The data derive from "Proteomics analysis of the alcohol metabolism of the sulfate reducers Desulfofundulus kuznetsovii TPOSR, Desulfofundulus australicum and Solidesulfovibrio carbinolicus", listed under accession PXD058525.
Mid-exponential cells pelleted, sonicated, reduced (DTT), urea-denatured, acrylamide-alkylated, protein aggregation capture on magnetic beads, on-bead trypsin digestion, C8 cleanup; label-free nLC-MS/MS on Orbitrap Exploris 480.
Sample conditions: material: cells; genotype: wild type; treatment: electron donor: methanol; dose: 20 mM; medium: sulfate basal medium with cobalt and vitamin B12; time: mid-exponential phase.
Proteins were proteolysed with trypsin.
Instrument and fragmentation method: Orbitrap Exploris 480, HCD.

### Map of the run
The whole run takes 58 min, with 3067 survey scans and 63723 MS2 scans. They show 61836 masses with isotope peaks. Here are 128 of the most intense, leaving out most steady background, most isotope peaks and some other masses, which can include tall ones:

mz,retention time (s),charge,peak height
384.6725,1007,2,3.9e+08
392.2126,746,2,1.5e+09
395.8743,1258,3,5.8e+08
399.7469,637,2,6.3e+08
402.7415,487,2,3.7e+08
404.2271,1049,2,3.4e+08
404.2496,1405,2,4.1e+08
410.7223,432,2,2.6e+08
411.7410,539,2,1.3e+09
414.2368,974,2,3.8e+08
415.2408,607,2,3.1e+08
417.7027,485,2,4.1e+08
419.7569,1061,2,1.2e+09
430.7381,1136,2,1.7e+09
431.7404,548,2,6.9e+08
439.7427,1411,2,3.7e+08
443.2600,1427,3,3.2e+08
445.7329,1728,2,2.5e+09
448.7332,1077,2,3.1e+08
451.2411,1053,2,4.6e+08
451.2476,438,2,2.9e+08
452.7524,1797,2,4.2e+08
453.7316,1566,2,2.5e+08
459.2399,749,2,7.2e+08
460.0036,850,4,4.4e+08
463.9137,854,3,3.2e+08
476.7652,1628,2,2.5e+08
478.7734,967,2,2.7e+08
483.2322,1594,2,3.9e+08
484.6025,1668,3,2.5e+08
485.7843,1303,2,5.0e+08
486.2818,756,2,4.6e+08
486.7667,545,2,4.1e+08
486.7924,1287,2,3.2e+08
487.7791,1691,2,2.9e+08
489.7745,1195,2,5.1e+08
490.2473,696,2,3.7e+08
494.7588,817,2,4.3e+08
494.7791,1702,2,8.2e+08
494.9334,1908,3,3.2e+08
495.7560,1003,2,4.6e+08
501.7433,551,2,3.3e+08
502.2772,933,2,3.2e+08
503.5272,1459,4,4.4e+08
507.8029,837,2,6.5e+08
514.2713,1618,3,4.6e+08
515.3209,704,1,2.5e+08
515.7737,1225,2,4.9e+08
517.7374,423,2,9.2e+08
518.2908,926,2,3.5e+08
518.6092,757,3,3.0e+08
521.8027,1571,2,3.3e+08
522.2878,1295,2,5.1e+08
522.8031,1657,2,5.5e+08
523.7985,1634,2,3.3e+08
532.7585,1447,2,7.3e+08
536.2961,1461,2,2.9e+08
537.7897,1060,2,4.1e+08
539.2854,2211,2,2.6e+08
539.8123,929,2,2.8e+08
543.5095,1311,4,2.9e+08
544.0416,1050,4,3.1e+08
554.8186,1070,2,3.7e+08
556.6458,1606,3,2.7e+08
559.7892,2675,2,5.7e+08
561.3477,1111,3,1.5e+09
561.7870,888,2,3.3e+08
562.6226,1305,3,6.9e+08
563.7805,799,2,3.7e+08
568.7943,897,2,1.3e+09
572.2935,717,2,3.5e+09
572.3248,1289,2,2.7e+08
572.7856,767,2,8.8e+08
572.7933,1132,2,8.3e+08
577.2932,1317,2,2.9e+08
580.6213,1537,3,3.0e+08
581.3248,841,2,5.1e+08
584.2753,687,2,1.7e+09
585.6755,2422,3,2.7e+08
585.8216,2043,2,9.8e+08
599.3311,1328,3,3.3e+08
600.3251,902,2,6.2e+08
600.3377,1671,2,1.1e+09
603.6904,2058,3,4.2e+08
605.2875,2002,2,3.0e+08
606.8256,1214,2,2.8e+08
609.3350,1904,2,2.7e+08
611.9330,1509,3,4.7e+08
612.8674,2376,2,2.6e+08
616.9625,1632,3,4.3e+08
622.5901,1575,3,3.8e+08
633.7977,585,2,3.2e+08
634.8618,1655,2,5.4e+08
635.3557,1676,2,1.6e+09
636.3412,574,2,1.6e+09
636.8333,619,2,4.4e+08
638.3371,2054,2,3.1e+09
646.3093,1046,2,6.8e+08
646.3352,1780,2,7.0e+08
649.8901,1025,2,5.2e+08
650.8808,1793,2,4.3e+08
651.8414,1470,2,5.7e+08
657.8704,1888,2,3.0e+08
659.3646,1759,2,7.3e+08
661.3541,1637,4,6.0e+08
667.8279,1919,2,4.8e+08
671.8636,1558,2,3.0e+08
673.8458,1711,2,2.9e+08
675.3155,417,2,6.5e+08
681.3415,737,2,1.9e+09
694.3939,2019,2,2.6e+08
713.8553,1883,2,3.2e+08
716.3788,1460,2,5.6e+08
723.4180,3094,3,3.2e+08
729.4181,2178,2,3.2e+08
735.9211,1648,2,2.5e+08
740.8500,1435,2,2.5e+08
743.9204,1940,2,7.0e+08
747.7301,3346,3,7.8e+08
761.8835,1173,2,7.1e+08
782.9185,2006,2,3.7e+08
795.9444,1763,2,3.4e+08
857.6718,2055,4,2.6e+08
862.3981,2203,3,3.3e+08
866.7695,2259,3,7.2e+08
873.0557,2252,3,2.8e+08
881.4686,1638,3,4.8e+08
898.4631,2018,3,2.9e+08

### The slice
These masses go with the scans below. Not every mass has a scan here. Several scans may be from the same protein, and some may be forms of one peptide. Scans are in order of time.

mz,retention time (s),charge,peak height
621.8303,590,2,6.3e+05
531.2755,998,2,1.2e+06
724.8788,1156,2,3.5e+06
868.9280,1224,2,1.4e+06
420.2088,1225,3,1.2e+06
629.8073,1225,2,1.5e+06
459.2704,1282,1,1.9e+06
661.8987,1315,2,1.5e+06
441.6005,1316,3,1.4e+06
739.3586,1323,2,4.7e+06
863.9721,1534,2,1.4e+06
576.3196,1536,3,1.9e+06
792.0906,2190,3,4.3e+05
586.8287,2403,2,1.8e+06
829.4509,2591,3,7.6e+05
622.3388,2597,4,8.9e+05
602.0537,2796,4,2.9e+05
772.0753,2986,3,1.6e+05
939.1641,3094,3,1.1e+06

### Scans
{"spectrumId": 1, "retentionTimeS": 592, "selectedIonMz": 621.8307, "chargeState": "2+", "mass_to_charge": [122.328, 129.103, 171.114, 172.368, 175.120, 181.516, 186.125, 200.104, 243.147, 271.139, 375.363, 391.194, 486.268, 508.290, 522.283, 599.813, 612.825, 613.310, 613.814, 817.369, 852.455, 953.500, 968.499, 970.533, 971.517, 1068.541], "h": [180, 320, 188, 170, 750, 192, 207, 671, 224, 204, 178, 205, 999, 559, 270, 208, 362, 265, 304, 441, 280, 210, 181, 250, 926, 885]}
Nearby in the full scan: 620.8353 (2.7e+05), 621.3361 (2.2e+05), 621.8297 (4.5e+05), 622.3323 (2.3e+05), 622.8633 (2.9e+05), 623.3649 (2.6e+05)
Peptide: VAVRPEAETDR
Reliability: 85%
Other contenders: none found
Annotated peaks:
y1	175.120
y3	391.194
y7	817.369
b2	171.114
b8	852.455
b9	953.500
b10	1068.541
p-18^2+	612.825
p-17^2+	613.310
p-17^2+ isotope	613.814

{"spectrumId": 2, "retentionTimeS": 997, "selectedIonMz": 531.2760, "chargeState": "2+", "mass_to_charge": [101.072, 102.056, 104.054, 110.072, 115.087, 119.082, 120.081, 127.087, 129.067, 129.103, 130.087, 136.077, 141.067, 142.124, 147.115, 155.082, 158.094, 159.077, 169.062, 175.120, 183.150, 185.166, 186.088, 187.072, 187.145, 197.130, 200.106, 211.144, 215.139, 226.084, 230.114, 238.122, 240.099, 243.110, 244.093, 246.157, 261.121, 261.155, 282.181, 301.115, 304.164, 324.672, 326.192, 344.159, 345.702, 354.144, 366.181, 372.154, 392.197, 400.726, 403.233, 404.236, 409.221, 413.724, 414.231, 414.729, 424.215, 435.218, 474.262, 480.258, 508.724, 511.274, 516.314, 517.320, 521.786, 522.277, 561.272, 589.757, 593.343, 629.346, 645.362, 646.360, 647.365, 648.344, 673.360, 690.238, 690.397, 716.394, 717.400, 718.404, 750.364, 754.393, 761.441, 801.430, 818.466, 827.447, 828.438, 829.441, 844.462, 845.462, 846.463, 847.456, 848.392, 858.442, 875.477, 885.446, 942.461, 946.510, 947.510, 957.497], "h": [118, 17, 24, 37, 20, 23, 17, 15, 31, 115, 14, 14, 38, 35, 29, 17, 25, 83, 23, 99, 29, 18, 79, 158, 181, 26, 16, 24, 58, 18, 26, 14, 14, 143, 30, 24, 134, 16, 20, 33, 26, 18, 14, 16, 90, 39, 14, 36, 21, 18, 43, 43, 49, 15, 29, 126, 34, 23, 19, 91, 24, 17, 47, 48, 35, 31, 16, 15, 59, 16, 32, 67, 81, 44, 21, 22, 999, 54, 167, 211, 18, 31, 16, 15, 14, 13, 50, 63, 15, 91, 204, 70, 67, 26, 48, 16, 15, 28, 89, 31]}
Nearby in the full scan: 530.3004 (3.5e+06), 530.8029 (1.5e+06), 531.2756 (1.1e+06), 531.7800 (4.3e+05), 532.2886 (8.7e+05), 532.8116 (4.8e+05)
Peptide: ADGQPLAYAR
Reliability: 99%
Other contenders: none found
Annotated peaks:
y1	175.120
y2	246.157
y3	409.221
y4	480.258
y5	593.343
y6	690.397
y6^2+	345.702
y8	875.477
b2	187.072
b3	244.093
b4	372.154
y1-17	158.094
y3-17	392.197
y7-17	801.430
b2-18	169.062
b3-18	226.084
b4-18	354.144
a2	159.077
a4	344.159
int PLA	282.181
int DGQ	301.115
Imm-Q	101.072
Imm-Y	136.077
Likely co-fragmented peptide: LTQAEIVER (2+, m/z 529.80): b2 215.139, y2 304.164, y3 403.233, y4 516.314, y5 645.362, y6 716.394, y7 844.462

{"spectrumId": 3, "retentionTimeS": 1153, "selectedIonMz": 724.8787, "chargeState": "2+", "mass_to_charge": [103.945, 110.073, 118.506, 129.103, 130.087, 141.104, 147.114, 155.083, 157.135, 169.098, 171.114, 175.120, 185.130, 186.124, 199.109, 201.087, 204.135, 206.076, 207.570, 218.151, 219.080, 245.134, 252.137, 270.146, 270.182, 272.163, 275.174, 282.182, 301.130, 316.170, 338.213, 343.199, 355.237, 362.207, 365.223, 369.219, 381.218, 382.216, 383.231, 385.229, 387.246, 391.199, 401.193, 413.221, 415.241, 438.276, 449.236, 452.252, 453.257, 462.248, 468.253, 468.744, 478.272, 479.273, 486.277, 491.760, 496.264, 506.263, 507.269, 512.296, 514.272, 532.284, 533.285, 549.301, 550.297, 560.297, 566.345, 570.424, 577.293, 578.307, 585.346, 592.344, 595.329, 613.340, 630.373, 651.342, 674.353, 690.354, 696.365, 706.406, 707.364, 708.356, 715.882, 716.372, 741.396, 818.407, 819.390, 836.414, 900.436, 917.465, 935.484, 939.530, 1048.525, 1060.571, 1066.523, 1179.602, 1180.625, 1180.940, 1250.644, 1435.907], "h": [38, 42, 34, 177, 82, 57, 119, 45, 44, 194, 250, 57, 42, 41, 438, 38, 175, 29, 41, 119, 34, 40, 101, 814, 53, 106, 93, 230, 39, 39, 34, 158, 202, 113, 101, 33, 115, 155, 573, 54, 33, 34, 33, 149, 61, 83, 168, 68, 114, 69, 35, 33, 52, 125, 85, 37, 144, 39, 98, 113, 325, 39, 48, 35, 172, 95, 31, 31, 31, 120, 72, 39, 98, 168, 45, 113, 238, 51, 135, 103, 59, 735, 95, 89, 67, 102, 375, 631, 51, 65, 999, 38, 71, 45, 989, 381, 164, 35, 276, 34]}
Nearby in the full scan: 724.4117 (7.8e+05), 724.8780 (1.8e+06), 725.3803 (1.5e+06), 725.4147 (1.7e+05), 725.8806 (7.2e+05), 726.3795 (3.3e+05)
Peptide: TPALMVQGTTSSAGK
Reliability: 99%
Other contenders: none found
Annotated peaks:
y1	147.114
y2	204.135
y3	275.174
y4	362.207
y5	449.236
y8	708.356
y9	836.414
y10	935.484
y11	1066.523
y12	1179.602
y13	1250.644
y14^2+	674.353
b2	199.109
b3	270.146
b4	383.231
b5	514.272
b6	613.340
b7	741.396
y1-18	129.103
y1-17	130.087
y2-18	186.124
y9-18	818.407
y9-17	819.390
y10-18	917.465
b3-18	252.137
b4-18	365.223
b5-18	496.264
b6-18	595.329
a2	171.114
a4	355.237
a5	486.277
a6	585.346
int PA-28	141.104
int AL-28	157.135
int PA	169.098
int AL	185.130
int LM	245.134
int PAL	282.182
int ALM	316.170
int PALM	413.221
int ALMV	415.241
int PALMV	512.296

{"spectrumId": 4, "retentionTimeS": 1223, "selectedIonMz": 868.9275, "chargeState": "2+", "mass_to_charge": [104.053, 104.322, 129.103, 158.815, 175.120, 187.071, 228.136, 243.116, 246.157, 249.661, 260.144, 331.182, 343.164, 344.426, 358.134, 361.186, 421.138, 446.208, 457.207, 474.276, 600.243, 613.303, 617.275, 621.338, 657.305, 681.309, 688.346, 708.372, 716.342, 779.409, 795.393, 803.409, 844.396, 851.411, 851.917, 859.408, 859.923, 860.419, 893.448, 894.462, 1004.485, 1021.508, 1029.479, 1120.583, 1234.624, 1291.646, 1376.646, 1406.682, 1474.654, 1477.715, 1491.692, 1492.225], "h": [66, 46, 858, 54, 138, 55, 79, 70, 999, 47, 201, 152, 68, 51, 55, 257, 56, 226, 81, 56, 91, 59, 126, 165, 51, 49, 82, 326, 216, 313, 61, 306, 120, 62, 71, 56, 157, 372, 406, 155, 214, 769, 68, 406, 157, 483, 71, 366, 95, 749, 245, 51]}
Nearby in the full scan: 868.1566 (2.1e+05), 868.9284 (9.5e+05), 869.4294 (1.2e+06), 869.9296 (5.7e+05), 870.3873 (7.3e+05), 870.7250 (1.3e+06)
Peptide: MKADGNVQNASFIDAR
Reliability: 99%
Other contenders: none found
Annotated peaks:
y1	175.120
y2	246.157
y3	361.186
y4	474.276
y5	621.338
y6	708.372
y7	779.409
y8	893.448
y9	1021.508
y10	1120.583
y11	1234.624
y12	1291.646
y13	1406.682
y14	1477.715
y15^2+	803.409
b2	260.144
b3	331.182
b4	446.208
b6	617.275
b7	716.342
b8	844.396
b10	1029.479
b14	1491.692
y9-17	1004.485
b2-17	243.116
b6-17	600.243
b14-17	1474.654
a7	688.346
p-18^2+	859.923
p-17^2+	860.419
int AD	187.071
int VQ	228.136
Imm-M	104.053

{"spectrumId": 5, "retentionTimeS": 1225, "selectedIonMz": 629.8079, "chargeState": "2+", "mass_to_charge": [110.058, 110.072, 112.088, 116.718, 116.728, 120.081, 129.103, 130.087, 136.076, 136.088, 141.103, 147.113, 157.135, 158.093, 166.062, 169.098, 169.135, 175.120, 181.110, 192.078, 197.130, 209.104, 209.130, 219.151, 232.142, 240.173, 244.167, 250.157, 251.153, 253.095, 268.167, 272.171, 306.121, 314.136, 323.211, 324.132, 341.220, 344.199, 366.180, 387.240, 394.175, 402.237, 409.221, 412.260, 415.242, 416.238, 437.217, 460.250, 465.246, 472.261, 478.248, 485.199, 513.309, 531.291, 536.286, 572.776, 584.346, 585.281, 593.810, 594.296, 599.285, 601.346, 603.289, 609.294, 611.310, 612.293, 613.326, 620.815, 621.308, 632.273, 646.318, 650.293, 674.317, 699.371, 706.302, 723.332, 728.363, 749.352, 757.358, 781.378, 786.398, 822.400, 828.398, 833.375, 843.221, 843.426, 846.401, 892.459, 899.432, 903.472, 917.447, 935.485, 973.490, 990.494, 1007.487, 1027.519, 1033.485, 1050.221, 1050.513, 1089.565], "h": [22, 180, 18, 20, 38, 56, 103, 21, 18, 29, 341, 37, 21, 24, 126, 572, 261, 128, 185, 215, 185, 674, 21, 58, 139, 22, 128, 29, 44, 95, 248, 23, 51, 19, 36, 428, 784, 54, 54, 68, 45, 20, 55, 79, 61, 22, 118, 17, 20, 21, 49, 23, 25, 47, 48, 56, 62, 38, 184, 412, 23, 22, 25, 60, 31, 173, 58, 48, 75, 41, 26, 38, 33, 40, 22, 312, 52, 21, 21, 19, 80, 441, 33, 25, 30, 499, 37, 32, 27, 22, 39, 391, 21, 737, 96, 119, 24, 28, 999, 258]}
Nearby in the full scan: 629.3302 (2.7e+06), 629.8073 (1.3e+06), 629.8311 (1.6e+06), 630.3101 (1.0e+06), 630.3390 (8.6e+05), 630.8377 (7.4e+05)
Peptide: AHDIVNMTMAR
Reliability: 99%
Other contenders: none found
Annotated peaks:
y1	175.120
y4	478.248
y5	609.294
y6	723.332
y7	822.400
y8	935.485
y9	1050.513
y10^2+	594.296
b2	209.104
b3	324.132
b4	437.217
b5	536.286
b7	781.378
y1-17	158.093
y6-17	706.302
y9-17	1033.485
y10-18^2+	585.281
b3-18	306.121
a2	181.110
a4	409.221
int HDI	366.180
int HDIV	465.246
Imm-H	110.072
Imm-R-17	112.088
Likely co-fragmented peptide: APVFGSDATAPPK (2+, m/z 629.33): y1 147.113, b2 169.098, y2 244.167, b3 268.167, y3 341.220, y4 412.260, b5 472.261, y5 513.309, y6 584.346, b7 674.317, y7 699.371, y9 843.426, b9 846.401, b10 917.447, y10 990.494, y11 1089.565

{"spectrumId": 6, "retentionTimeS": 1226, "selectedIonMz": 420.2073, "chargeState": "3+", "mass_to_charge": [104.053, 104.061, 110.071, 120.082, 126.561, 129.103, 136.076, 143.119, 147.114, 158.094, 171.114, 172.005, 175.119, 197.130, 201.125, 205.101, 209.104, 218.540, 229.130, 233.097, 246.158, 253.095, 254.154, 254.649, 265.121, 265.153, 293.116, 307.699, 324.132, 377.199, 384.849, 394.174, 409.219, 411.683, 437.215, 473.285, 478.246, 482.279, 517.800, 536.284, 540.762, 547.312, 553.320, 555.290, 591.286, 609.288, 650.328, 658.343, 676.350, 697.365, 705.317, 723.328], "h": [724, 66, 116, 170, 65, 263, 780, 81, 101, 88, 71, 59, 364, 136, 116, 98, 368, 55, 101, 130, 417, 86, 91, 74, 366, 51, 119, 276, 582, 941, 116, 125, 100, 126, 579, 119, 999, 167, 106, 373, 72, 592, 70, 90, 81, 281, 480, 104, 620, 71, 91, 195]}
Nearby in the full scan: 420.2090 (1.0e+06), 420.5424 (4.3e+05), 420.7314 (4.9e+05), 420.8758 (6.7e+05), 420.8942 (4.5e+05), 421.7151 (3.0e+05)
Same neutral mass as scan 5, at another charge and at about the same time. Recurring here: that scan's b2, b3, b4, b5, y1, y4, y5 and y6.
Peptide: AHDIVNMTMAR
Reliability: 99%
Other contenders: none found
Annotated peaks:
y1	175.119
y2	246.158
y3	377.199
y4	478.246
y5	609.288
y6	723.328
b2	209.104
b3	324.132
b4	437.215
b5	536.284
b6	650.328
y1-17	158.094
y2-17	229.130
y6-18	705.317
a4	409.219
int MT-28	205.101
int MT	233.097
int HD	253.095
Imm-M	104.053
Imm-H	110.071

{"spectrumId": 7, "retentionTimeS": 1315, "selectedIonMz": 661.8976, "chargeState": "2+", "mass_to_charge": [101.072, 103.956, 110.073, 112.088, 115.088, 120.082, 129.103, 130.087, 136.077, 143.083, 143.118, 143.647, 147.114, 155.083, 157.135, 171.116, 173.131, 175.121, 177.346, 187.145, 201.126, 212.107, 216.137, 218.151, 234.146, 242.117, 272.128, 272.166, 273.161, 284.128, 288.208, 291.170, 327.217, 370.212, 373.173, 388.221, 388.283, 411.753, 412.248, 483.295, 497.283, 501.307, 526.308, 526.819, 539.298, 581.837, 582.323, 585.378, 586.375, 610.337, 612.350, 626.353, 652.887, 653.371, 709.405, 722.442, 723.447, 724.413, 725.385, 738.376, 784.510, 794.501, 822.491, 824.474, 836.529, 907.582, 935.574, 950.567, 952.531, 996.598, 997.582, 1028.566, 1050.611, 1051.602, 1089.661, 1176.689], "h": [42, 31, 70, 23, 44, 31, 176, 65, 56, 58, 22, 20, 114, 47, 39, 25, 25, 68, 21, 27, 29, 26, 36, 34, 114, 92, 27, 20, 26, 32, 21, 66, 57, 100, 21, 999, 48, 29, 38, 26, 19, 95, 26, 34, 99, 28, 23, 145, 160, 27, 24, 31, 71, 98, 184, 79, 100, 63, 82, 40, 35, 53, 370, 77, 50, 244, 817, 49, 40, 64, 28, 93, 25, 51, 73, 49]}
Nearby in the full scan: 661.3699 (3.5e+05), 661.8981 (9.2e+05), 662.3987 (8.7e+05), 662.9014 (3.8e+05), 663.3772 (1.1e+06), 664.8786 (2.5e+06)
Peptide: LGRPDAVLLPGSK
Reliability: 99%
Other contenders: none found
Annotated peaks:
y1	147.114
y2	234.146
y3	291.170
y4	388.221
y5	501.307
y8	784.510
y10	996.598
b2	171.116
b3	327.217
b5	539.298
b6	610.337
b7	709.405
b8	822.491
b8^2+	411.753
b9	935.574
b11	1089.661
b12	1176.689
y1-18	129.103
y1-17	130.087
y2-18	216.137
y3-18	273.161
y4-18	370.212
y5-18	483.295
a2	143.118
a8	794.501
a9	907.582
p-18^2+	652.887
int PG	155.083
int PGS	242.117
int PDA	284.128
Imm-R-17	112.088

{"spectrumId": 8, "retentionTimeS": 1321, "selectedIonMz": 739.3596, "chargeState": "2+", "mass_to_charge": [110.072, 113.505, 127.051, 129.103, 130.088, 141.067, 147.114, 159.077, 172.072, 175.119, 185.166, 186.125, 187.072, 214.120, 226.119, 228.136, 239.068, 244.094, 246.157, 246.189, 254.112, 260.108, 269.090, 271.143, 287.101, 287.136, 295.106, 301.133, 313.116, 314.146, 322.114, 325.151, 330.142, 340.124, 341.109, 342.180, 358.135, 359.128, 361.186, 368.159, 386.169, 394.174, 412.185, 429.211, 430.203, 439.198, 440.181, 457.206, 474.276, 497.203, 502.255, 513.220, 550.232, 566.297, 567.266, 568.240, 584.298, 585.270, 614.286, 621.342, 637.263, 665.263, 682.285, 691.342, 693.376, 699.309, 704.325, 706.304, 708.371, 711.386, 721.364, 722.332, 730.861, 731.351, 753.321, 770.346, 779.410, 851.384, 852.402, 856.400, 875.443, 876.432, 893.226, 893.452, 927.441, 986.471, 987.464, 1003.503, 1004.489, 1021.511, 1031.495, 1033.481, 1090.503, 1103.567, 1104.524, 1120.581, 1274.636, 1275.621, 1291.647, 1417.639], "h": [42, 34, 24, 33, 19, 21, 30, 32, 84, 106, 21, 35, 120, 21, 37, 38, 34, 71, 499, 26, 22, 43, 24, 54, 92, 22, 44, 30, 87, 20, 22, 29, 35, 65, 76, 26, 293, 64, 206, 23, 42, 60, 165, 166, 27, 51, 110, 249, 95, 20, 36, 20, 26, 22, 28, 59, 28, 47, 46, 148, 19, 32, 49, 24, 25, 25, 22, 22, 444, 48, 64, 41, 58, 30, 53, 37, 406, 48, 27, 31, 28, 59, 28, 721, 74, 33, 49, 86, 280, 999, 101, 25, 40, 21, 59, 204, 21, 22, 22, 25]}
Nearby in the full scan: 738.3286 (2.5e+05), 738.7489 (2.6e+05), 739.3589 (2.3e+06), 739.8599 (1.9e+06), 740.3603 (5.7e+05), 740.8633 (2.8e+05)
Against scan 4, the neutral mass is about 259.14 Da lighter. Shared peaks include scan 4's y3, y5, y6, y7, y8, y9, y10 and y12. Moved by the same mass: scan 4's b4 to 187.072 (b2 here), b6 to 358.135 (b4 here), b7 to 457.206 (b5 here), b8 to 585.270 (b6 here), b10 to 770.346 (b8 here).
Peptide: ADGNVQNASFIDAR
Reliability: 99%
Other contenders: none found
Annotated peaks:
y1	175.119
y2	246.157
y3	361.186
y5	621.342
y6	708.371
y7	779.410
y8	893.452
y9	1021.511
y10	1120.581
y12	1291.647
b2	187.072
b3	244.094
b4	358.135
b5	457.206
b6	585.270
b7	699.309
b8	770.346
y6-17	691.342
y8-18	875.443
y8-17	876.432
y9-18	1003.503
y9-17	1004.489
y9-18^2+	502.255
b4-18	340.124
b4-17	341.109
b5-18	439.198
b5-17	440.181
b6-17	568.240
b7-17	682.285
b8-17	753.321
a2	159.077
a4	330.142
a5	429.211
int GN	172.072
int NV-28	186.125
int NV	214.120
int VQ	228.136
int GNV	271.143
int DGN	287.101
int QNA	314.146
int NVQ	342.180
int DGNV	386.169

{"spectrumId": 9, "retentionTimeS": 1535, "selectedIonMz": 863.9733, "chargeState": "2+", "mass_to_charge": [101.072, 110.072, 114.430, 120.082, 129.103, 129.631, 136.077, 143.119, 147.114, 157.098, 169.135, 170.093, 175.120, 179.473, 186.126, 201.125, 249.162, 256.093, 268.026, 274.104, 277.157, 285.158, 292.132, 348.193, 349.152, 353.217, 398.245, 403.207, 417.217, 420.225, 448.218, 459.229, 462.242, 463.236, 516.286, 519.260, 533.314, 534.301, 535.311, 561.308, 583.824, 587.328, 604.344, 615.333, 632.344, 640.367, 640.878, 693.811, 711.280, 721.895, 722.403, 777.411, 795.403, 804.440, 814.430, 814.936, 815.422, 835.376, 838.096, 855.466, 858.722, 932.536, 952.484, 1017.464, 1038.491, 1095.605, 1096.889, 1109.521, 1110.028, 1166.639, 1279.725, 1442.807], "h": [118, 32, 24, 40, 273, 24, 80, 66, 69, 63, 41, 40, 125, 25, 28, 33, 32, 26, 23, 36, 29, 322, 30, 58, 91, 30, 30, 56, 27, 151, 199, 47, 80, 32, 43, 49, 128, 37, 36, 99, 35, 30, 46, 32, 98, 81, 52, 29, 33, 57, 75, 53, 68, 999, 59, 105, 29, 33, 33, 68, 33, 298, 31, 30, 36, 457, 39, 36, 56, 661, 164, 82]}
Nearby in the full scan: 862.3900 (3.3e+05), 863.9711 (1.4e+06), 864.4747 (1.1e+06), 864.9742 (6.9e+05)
Peptide: VGQYIAYKPTAFAAAR
Reliability: 99%
Other contenders: none found
Annotated peaks:
y1	175.120
y8	804.440
y9	932.536
y10	1095.605
y11	1166.639
y11^2+	583.824
y12	1279.725
y12^2+	640.367
y13^2+	721.895
y15^2+	814.430
b2	157.098
b3	285.158
b4	448.218
b5	561.308
b6	632.344
b7	795.403
y14-17^2+	777.411
a2	129.103
a4	420.225
a5	533.314
p-17^2+	855.466
int YI-28	249.162
int YI	277.157
int QY	292.132
int YIA	348.193
int GQY	349.152
int KPTA	398.245
int PTAF	417.217
Imm-Q	101.072
Imm-F	120.082
Imm-Y	136.077
y15^2+ isotope	814.936

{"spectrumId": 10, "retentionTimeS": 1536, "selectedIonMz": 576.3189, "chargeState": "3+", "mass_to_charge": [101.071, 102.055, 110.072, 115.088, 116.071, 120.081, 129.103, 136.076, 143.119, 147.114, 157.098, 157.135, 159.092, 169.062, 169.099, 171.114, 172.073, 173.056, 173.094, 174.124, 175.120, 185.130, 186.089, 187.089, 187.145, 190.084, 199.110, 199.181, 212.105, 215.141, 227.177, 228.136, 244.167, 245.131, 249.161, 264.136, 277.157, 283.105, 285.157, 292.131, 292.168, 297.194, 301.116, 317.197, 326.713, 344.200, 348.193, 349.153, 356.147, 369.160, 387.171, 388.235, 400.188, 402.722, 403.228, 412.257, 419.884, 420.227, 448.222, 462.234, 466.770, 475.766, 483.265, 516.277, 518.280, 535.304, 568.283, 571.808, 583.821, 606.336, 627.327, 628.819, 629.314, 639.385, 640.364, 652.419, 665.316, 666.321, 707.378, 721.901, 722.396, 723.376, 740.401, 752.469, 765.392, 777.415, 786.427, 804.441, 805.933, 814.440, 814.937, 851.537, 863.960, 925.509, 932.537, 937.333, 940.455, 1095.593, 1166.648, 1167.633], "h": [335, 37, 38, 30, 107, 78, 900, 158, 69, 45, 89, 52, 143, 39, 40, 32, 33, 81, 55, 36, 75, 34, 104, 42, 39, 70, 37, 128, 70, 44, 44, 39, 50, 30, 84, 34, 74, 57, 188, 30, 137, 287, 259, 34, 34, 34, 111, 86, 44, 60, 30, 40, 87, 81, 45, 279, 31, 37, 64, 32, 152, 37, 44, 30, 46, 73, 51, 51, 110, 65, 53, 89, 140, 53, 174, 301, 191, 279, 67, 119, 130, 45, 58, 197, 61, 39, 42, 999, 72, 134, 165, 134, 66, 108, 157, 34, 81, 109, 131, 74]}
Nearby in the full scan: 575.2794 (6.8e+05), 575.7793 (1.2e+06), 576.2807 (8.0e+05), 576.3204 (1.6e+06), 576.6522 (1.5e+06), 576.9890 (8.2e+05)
The same neutral mass as scan 9, at another charge and at about the same time. Shared peaks include scan 9's y8, y9, y10, y11, y11^2+, y12^2+, y13^2+ and y15^2+.
Peptide: VGQYIAYKPTAFAAAR
Reliability: 99%
Other contenders: none found
Annotated peaks:
y1	175.120
y3	317.197
y4	388.235
y5	535.304
y6	606.336
y7	707.378
y8	804.441
y8^2+	402.722
y9	932.537
y9^2+	466.770
y10	1095.593
y11	1166.648
y11^2+	583.821
y12^2+	640.364
y13^2+	721.901
y15^2+	814.440
b2	157.098
b3	285.157
b4	448.222
y5-17	518.280
y8-18	786.427
y14-17^2+	777.415
y15-17^2+	805.933
a2	129.103
a4	420.227
int IA-28	157.135
int PT-28	171.114
int TA	173.094
int IA	185.130
int GQ	186.089
int PT	199.110
int YI-28	249.161
int QY-28	264.136
int YI	277.157
int QY	292.131
int YK	292.168
int YIA	348.193
int GQY	349.153
int GQYI	462.234
Imm-Q	101.071
Imm-F	120.081
Imm-Y	136.076
y13^2+ isotope	722.396
y15^2+ isotope	814.937

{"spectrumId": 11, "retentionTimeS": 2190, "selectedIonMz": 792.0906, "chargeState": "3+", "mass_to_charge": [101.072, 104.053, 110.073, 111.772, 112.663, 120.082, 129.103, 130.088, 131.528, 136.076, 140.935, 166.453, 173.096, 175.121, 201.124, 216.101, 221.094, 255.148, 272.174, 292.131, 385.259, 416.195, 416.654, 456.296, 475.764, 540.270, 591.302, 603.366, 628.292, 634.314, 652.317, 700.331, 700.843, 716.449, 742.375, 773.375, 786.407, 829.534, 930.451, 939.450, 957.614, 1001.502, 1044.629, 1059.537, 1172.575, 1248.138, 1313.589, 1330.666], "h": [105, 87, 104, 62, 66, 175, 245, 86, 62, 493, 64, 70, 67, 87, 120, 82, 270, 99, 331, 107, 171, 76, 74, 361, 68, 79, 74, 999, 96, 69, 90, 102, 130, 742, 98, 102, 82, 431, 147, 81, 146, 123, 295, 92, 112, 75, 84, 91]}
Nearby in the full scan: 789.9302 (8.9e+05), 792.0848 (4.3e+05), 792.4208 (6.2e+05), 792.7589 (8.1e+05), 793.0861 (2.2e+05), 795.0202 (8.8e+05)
Peptide: YGAPASHFVAGNGTSQLLFALPR
Reliability: 99%
Other contenders: none found
Annotated peaks:
y1	175.121
y2	272.174
y3	385.259
y4	456.296
y5	603.366
y6	716.449
y7	829.534
y9	1044.629
b2	221.094
b3	292.131
b8^2+	416.195
b9	930.451
b10	1001.502
y2-17	255.148
b14-17	1313.589
b15-18^2+	700.331
p-17^3+	786.407
int SQ	216.101
Imm-Q	101.072
Imm-H	110.073
Imm-F	120.082
Imm-Y	136.076

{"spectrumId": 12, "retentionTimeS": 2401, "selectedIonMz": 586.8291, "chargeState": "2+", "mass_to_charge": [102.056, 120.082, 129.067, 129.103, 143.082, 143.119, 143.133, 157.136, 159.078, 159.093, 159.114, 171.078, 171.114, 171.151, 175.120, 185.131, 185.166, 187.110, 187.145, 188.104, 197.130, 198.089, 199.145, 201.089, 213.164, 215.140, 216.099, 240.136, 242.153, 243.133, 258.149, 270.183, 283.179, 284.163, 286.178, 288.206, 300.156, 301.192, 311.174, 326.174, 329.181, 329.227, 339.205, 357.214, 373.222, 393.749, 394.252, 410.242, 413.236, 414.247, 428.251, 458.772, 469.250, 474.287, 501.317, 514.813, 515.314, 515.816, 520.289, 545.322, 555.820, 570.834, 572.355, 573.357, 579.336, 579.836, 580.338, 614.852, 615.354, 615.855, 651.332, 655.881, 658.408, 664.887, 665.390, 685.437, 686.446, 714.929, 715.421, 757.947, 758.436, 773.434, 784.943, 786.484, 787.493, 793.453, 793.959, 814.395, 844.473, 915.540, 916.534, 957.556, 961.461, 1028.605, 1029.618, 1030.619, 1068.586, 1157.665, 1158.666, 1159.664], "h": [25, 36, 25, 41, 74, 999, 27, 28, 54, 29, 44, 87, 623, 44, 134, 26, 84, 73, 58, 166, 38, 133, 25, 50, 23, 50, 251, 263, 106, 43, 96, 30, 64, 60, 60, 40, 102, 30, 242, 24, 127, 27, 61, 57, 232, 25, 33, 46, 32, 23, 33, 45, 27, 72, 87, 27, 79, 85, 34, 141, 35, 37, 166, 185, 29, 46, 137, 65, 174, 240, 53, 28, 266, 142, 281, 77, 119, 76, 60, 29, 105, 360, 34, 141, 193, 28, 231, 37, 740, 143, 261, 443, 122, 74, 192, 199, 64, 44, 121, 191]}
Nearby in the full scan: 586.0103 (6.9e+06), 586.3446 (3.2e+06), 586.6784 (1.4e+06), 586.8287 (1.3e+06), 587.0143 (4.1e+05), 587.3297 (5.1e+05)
Peptide: NTLADLAWLR
Reliability: 99%
Other contenders: none found
Annotated peaks:
y1	175.120
y2	288.206
y3	474.287
y4	545.322
y5	658.408
y6	773.434
y7	844.473
y8	957.556
b2	216.099
b3	329.181
b2-18	198.089
b3-18	311.174
a2	188.104
a3	301.192
int TLA	286.178
int LAD	300.156
Imm-W	159.093
Likely co-fragmented peptide: AVASVVAELETLAKPTR (3+, m/z 585.68): b2 171.114, b3 242.153, y3 373.222, b5 428.251, y4 501.317, y5 572.355, y6 685.437, y7 786.484, y10 1157.665

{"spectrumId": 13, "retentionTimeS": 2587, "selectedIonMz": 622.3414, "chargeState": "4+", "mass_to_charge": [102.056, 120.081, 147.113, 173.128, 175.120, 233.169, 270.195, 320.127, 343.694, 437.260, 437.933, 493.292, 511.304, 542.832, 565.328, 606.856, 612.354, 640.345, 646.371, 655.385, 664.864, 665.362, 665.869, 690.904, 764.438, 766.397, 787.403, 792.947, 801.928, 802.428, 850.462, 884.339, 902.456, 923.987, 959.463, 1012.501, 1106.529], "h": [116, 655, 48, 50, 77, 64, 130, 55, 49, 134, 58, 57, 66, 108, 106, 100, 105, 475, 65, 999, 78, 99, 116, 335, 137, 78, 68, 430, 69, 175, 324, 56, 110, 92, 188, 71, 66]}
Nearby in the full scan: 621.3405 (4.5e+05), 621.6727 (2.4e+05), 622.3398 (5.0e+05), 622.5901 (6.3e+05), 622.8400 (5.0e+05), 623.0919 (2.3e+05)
Peptide: RLPGSEFDGFAPQLDRIEAVLR
Reliability: 99%
Other contenders: none found
Annotated peaks:
y1	175.120
y9^2+	542.832
y10^2+	606.856
y11^2+	655.385
y11^3+	437.260
y12^2+	690.904
y13^2+	764.438
y14^2+	792.947
y15^2+	850.462
y16^2+	923.987
b2	270.195
b5	511.304
b6	640.345
b7	787.403
b9	959.463
b10	1106.529
y11-18^2+	646.371
b5-18	493.292
int FDG	320.127
Imm-E	102.056
Imm-F	120.081

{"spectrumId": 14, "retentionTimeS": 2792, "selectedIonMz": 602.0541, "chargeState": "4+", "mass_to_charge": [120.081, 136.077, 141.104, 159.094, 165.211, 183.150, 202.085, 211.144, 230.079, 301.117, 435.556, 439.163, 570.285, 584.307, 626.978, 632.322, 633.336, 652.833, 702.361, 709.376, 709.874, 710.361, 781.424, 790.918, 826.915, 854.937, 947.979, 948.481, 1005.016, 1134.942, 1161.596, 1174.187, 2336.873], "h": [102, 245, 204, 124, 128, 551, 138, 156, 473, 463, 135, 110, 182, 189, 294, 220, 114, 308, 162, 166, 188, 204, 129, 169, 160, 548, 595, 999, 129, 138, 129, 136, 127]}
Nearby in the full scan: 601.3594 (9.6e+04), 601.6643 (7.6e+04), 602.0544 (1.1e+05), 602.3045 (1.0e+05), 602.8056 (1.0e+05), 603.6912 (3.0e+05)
Peptide: NDAPIWGAYLHGLFDADAFRR
Reliability: 90%
Other contenders: none found
Annotated peaks:
y10^2+	584.307
y11^2+	652.833
y11^3+	435.556
y12^2+	709.376
y13^2+	790.918
y15^2+	854.937
y15^3+	570.285
y16^2+	947.979
y16^3+	632.322
y18^3+	702.361
b2	230.079
b3	301.117
a2	202.085
int PI-28	183.150
int PI	211.144
Imm-F	120.081
Imm-Y	136.077
Imm-W	159.094
y12^2+ isotope	709.874
y16^2+ isotope	948.481

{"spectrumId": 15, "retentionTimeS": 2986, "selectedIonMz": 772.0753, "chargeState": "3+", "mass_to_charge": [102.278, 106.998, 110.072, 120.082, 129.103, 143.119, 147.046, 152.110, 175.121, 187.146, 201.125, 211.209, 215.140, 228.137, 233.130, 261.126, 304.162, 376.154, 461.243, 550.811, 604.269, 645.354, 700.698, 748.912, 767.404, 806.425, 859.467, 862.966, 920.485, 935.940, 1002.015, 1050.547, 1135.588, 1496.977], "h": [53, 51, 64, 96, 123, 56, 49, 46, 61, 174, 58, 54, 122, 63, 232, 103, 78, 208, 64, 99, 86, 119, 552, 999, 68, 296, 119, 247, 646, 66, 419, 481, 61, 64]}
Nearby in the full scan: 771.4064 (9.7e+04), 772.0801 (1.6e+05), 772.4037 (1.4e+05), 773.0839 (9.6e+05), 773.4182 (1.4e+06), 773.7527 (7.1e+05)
Peptide: LTPYDIDPALDRLADVLEER
Reliability: 99%
Other contenders: none found
Annotated peaks:
y1	175.121
y2	304.162
y5	645.354
y9^2+	550.811
y13^2+	748.912
y14^2+	806.425
y15^2+	862.966
y16^2+	920.485
y17^2+	1002.015
y18^2+	1050.547
y18^3+	700.698
b2	215.140
a2	187.146
int PY-28	233.130
int PY	261.126
int PYD	376.154
int PYDID	604.269

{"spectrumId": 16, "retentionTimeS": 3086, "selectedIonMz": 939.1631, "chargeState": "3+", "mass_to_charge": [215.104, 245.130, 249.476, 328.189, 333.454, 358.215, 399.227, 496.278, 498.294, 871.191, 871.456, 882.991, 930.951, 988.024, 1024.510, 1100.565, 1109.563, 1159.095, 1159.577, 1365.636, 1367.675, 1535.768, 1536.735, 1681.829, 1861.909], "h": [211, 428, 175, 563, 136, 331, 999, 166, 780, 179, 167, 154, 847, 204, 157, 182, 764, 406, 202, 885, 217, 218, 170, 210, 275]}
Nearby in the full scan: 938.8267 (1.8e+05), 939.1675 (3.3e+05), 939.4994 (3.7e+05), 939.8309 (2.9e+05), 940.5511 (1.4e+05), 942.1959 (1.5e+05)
Peptide: DVLAVVPFLPDLGLPDEDSVTFKDGR via the M+1 peak
Reliability: 90%
Other contenders: none found
Annotated peaks:
y9	1024.510
y12	1365.636
y17^2+	930.951
y20^2+	1109.563
y21^2+	1159.095
b2	215.104
b3	328.189
b4	399.227
b5	498.294
y20-18^2+	1100.565
int PF	245.130
int PFL	358.215
int PDLGL	496.278

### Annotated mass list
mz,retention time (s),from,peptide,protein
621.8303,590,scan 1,VAVRPEAETDR,cobQ
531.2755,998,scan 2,ADGQPLAYAR,cobQ
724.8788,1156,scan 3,TPALMVQGTTSSAGK,cobQ
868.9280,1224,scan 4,MKADGNVQNASFIDAR,Ancillary SecYEG translocon subunit/Cell division coordinator CpoB TPR domain-containing protein (A0A4P6HLB0)
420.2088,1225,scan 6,AHDIVNMTMAR,cobQ
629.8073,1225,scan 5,AHDIVNMTMAR,cobQ
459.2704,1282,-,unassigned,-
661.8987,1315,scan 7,LGRPDAVLLPGSK,cobQ
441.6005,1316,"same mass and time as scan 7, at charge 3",LGRPDAVLLPGSK,cobQ
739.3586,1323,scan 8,ADGNVQNASFIDAR,Ancillary SecYEG translocon subunit/Cell division coordinator CpoB TPR domain-containing protein (A0A4P6HLB0)
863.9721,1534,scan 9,VGQYIAYKPTAFAAAR,cobQ
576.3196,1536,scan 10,VGQYIAYKPTAFAAAR,cobQ
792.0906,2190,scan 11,YGAPASHFVAGNGTSQLLFALPR,cobQ
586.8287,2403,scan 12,NTLADLAWLR,cobQ
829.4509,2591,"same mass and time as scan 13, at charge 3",RLPGSEFDGFAPQLDRIEAVLR,cobQ
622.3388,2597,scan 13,RLPGSEFDGFAPQLDRIEAVLR,cobQ
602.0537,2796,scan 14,NDAPIWGAYLHGLFDADAFRR,cobQ
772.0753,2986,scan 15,LTPYDIDPALDRLADVLEER,cobQ
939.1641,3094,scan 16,DVLAVVPFLPDLGLPDEDSVTFKDGR via the M+1 peak,cobQ

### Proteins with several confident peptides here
- Scans 1, 2, 3, 5, 6, 7, 9, 10, 11, 12, 13, 14, 15 and 16: 12 peptides of Cobyric acid synthase (cobQ, A0A4P6HPK2, Solidesulfovibrio carbinolicus). These scans cover residues 72-94, 124-145, 337-347, 370-384, 469-484, 512-522, 587-612, 661-683, 787-817 and 835-854 of its 866 residues.
- Scans 4 and 8: 2 peptides of Ancillary SecYEG translocon subunit/Cell division coordinator CpoB TPR domain-containing protein (C3Y92_12335, A0A4P6HLB0, Solidesulfovibrio carbinolicus). These scans cover residues 190-205 of its 221 residues.